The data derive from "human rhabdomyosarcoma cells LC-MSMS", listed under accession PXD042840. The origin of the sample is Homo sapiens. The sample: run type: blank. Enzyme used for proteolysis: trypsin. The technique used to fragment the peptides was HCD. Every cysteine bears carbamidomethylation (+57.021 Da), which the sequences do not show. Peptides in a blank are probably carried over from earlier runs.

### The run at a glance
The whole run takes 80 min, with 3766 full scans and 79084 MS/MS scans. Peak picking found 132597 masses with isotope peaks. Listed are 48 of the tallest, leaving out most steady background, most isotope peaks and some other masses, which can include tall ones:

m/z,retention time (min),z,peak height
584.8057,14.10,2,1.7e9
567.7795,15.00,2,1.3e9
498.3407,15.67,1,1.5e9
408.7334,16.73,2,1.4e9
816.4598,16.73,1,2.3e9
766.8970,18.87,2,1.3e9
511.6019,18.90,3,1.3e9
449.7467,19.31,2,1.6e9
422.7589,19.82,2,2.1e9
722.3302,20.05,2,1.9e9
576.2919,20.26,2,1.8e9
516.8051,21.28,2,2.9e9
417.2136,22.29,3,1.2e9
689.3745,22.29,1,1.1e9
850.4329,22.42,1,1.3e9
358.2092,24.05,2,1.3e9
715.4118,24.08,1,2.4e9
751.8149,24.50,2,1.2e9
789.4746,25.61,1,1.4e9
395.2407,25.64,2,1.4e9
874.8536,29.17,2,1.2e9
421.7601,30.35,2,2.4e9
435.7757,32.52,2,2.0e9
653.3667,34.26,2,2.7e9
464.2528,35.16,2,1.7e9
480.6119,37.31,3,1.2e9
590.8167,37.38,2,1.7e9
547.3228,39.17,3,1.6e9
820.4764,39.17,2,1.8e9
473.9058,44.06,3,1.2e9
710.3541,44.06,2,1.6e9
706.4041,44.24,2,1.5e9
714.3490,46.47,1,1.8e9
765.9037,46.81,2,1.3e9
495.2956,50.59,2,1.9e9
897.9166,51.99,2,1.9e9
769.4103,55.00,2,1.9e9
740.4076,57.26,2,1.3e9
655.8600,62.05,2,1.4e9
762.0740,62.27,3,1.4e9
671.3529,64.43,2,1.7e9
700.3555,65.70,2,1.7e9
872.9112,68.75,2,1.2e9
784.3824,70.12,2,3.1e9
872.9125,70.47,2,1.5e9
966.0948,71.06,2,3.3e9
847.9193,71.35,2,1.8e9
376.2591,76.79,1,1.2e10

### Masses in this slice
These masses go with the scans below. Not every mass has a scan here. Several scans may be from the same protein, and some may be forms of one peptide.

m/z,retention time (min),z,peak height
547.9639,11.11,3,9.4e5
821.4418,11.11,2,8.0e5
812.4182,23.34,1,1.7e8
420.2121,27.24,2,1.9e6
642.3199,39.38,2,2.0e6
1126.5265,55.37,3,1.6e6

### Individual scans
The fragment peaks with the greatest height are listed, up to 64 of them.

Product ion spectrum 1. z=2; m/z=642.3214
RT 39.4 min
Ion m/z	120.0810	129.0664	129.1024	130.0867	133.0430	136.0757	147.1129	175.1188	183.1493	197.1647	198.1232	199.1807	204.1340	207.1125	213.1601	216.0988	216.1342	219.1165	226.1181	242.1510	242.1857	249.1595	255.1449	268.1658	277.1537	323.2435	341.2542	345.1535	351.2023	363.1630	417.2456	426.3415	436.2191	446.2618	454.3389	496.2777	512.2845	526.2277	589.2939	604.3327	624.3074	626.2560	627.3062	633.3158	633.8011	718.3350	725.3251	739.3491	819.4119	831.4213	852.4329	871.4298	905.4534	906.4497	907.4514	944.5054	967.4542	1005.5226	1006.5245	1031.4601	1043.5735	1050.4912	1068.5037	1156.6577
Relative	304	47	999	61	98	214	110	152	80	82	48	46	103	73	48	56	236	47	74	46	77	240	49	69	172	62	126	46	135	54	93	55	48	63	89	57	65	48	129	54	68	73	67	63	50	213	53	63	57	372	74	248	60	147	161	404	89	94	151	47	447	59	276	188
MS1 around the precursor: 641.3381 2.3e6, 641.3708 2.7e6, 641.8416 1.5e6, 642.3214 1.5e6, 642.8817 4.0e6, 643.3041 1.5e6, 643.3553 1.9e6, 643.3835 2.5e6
Best hit: SKTDLDCIFGK
Chance of being right: 99%
Source protein: PIN2/TERF1-interacting telomerase inhibitor 1 (PINX1, Q96BK5)
Fragment matches: immonium F 120.0810; y1-H2O 129.1024; y1-NH3 130.0867; immonium C(cam) 133.0430; y1 147.1129; b2-H2O 198.1232; y2 204.1340; b2 216.1342; y3 351.2023; precursor-H2O^2+ 633.3158; precursor-NH3^2+ 633.8011; y6 739.3491; y7 852.4329; y8 967.4542; y9-H2O 1050.4912; y9 1068.5037
Further peaks fit a co-eluting peptide: KLVIIEGDLER, 2+, precursor 642.88. Ions: y1 175.1188; b2 242.1857; b3 341.2542; y3 417.2456; b4 454.3389; y5 589.2939; y6 718.3350; y7 831.4213; y8 944.5054; y9 1043.5735; y10 1156.6577

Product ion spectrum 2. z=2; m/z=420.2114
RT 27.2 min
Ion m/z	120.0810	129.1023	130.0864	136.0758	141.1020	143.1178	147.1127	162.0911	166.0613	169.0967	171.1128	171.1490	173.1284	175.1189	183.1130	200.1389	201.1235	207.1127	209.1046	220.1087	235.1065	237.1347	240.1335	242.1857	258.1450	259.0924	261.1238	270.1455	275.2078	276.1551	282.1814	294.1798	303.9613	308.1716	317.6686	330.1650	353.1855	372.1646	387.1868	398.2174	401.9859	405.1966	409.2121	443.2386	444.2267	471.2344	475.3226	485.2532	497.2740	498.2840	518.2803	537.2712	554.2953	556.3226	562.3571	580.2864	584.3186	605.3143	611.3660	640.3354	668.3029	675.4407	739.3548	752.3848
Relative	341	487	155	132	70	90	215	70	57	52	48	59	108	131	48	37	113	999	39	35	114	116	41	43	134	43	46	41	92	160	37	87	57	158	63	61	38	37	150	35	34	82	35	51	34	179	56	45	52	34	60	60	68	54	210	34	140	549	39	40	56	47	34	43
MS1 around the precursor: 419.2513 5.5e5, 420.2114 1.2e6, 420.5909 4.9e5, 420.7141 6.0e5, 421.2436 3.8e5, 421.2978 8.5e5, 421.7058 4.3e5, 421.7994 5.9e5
Best hit: SFSLEEK
Chance of being right: 99%
Source protein: PIN2/TERF1-interacting telomerase inhibitor 1 (PINX1, Q96BK5)
Fragment matches: immonium F 120.0810; y1-H2O 129.1023; y1-NH3 130.0864; y1 147.1127; int SL-CO 173.1284; int SL-H2O 183.1130; int SL 201.1235; a2 207.1127; b2 235.1065; y2-H2O 258.1450; int EE 259.0924; y2 276.1551; int SLE 330.1650; y3-H2O 387.1868; y3 405.1966; y4 518.2803; y5 605.3143; y6 752.3848
Further peaks fit a co-eluting peptide: VHAYIISSLKK, 3+, precursor 420.26. Ions: b2 237.1347; y2 275.2078; b3 308.1716; b4 471.2344; y4 475.3226; y5 562.3571; b5 584.3186; y6 675.4407

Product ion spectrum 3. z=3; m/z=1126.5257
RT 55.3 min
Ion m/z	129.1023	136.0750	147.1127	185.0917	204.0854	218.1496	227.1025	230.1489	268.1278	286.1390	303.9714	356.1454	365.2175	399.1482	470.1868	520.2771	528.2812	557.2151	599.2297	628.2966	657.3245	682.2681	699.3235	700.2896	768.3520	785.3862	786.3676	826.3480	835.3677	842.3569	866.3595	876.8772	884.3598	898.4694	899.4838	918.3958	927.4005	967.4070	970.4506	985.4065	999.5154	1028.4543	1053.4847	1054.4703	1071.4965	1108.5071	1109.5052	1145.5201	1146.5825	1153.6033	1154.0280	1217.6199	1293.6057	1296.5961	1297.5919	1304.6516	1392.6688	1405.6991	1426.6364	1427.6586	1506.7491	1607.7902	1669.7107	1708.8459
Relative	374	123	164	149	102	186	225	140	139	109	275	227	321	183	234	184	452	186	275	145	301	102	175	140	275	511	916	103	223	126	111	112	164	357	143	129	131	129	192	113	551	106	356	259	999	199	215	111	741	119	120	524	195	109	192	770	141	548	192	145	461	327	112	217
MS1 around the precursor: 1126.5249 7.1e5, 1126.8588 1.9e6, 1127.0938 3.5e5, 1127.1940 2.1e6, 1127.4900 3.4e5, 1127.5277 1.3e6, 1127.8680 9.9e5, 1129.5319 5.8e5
Best hit: KTPEGDASPSTPEENETTTTSAFTIQEYFAK
Chance of being right: 99%
Source protein: PIN2/TERF1-interacting telomerase inhibitor 1 (PINX1, Q96BK5)
Fragment matches: y1-H2O 129.1023; immonium Y 136.0750; y1 147.1127; int SP 185.0917; y2 218.1496; int PE 227.1025; b2 230.1489; int PST-H2O 268.1278; int PST 286.1390; int PEE 356.1454; y3 365.2175; int PEGD 399.1482; int PEEN 470.1868; y4 528.2812; int PEENE 599.2297; b6 628.2966; y5 657.3245; b7 699.3235; b8-H2O 768.3520; y6 785.3862; b8 786.3676; b16-H2O^2+ 826.3480; b16^2+ 835.3677; b17-H2O^2+ 876.8772; y7 898.4694; b18-H2O^2+ 927.4005; b10 970.4506; y8 999.5154; b20-H2O^2+ 1028.4543; b11-H2O 1053.4847; b11-NH3 1054.4703; b11 1071.4965; y20-NH3^2+ 1145.5201; y9 1146.5825; y20^2+ 1154.0280; y10 1217.6199; y23^2+ 1296.5961; b13 1297.5919; y11 1304.6516; y12 1405.6991; b14 1426.6364; y13 1506.7491; y14 1607.7902; b16 1669.7107; y15 1708.8459

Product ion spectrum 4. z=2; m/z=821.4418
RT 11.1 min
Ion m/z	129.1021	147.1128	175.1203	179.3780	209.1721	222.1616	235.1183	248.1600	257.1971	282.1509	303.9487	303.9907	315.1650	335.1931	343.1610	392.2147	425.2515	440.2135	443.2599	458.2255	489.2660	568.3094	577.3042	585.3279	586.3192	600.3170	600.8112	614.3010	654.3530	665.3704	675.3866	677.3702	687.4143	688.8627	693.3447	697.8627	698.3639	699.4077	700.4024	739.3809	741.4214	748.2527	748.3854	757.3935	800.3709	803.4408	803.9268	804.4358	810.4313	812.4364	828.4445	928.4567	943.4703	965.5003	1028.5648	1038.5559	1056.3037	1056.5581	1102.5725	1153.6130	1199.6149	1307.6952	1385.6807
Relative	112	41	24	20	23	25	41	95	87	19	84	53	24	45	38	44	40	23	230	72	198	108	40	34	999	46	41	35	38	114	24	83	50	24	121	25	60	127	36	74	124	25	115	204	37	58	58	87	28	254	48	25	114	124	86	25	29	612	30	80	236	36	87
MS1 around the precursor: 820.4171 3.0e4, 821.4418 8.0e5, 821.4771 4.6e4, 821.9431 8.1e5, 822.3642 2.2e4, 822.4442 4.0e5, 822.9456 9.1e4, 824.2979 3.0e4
Best hit: KKGEPHHELPPGSTK
Chance of being right: 99%
Source protein: Cellular tumor antigen p53 (TP53, P04637)
Fragment matches: y1-H2O 129.1021; y1 147.1128; int PH 235.1183; y2 248.1600; b2 257.1971; int KGE 315.1650; y3 335.1931; int PGST 343.1610; y4 392.2147; b4-H2O 425.2515; int PPGST 440.2135; b4 443.2599; y5 489.2660; y6-H2O 568.3094; b10^2+ 577.3042; y6 586.3192; y11^2+ 600.3170; int PHHEL 614.3010; b12^2+ 654.3530; b6 677.3702; b13-H2O^2+ 688.8627; y13^2+ 693.3447; b13^2+ 697.8627; y7 699.4077; b14-H2O^2+ 739.3809; b14^2+ 748.3854; y14^2+ 757.3935; y8-H2O 810.4313; precursor-H2O^2+ 812.4364; y8 828.4445; b8 943.4703; y9 965.5003; a9 1028.5648; b9-H2O 1038.5559; b9 1056.5581; y10 1102.5725; b10 1153.6130; y11 1199.6149; b12 1307.6952; y13 1385.6807

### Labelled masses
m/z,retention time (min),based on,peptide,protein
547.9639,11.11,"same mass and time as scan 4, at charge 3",KKGEPHHELPPGSTK,TP53
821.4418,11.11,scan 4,KKGEPHHELPPGSTK,TP53
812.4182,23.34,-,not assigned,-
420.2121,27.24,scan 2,SFSLEEK,PINX1
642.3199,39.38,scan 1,SKTDLDCIFGK,PINX1
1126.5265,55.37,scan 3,KTPEGDASPSTPEENETTTTSAFTIQEYFAK,PINX1

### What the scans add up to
- Scans 1, 2 and 3: 3 peptides of PIN2/TERF1-interacting telomerase inhibitor 1 (PINX1, Q96BK5). These scans cover residues 110-116, 139-149 and 154-184 of its 328 residues.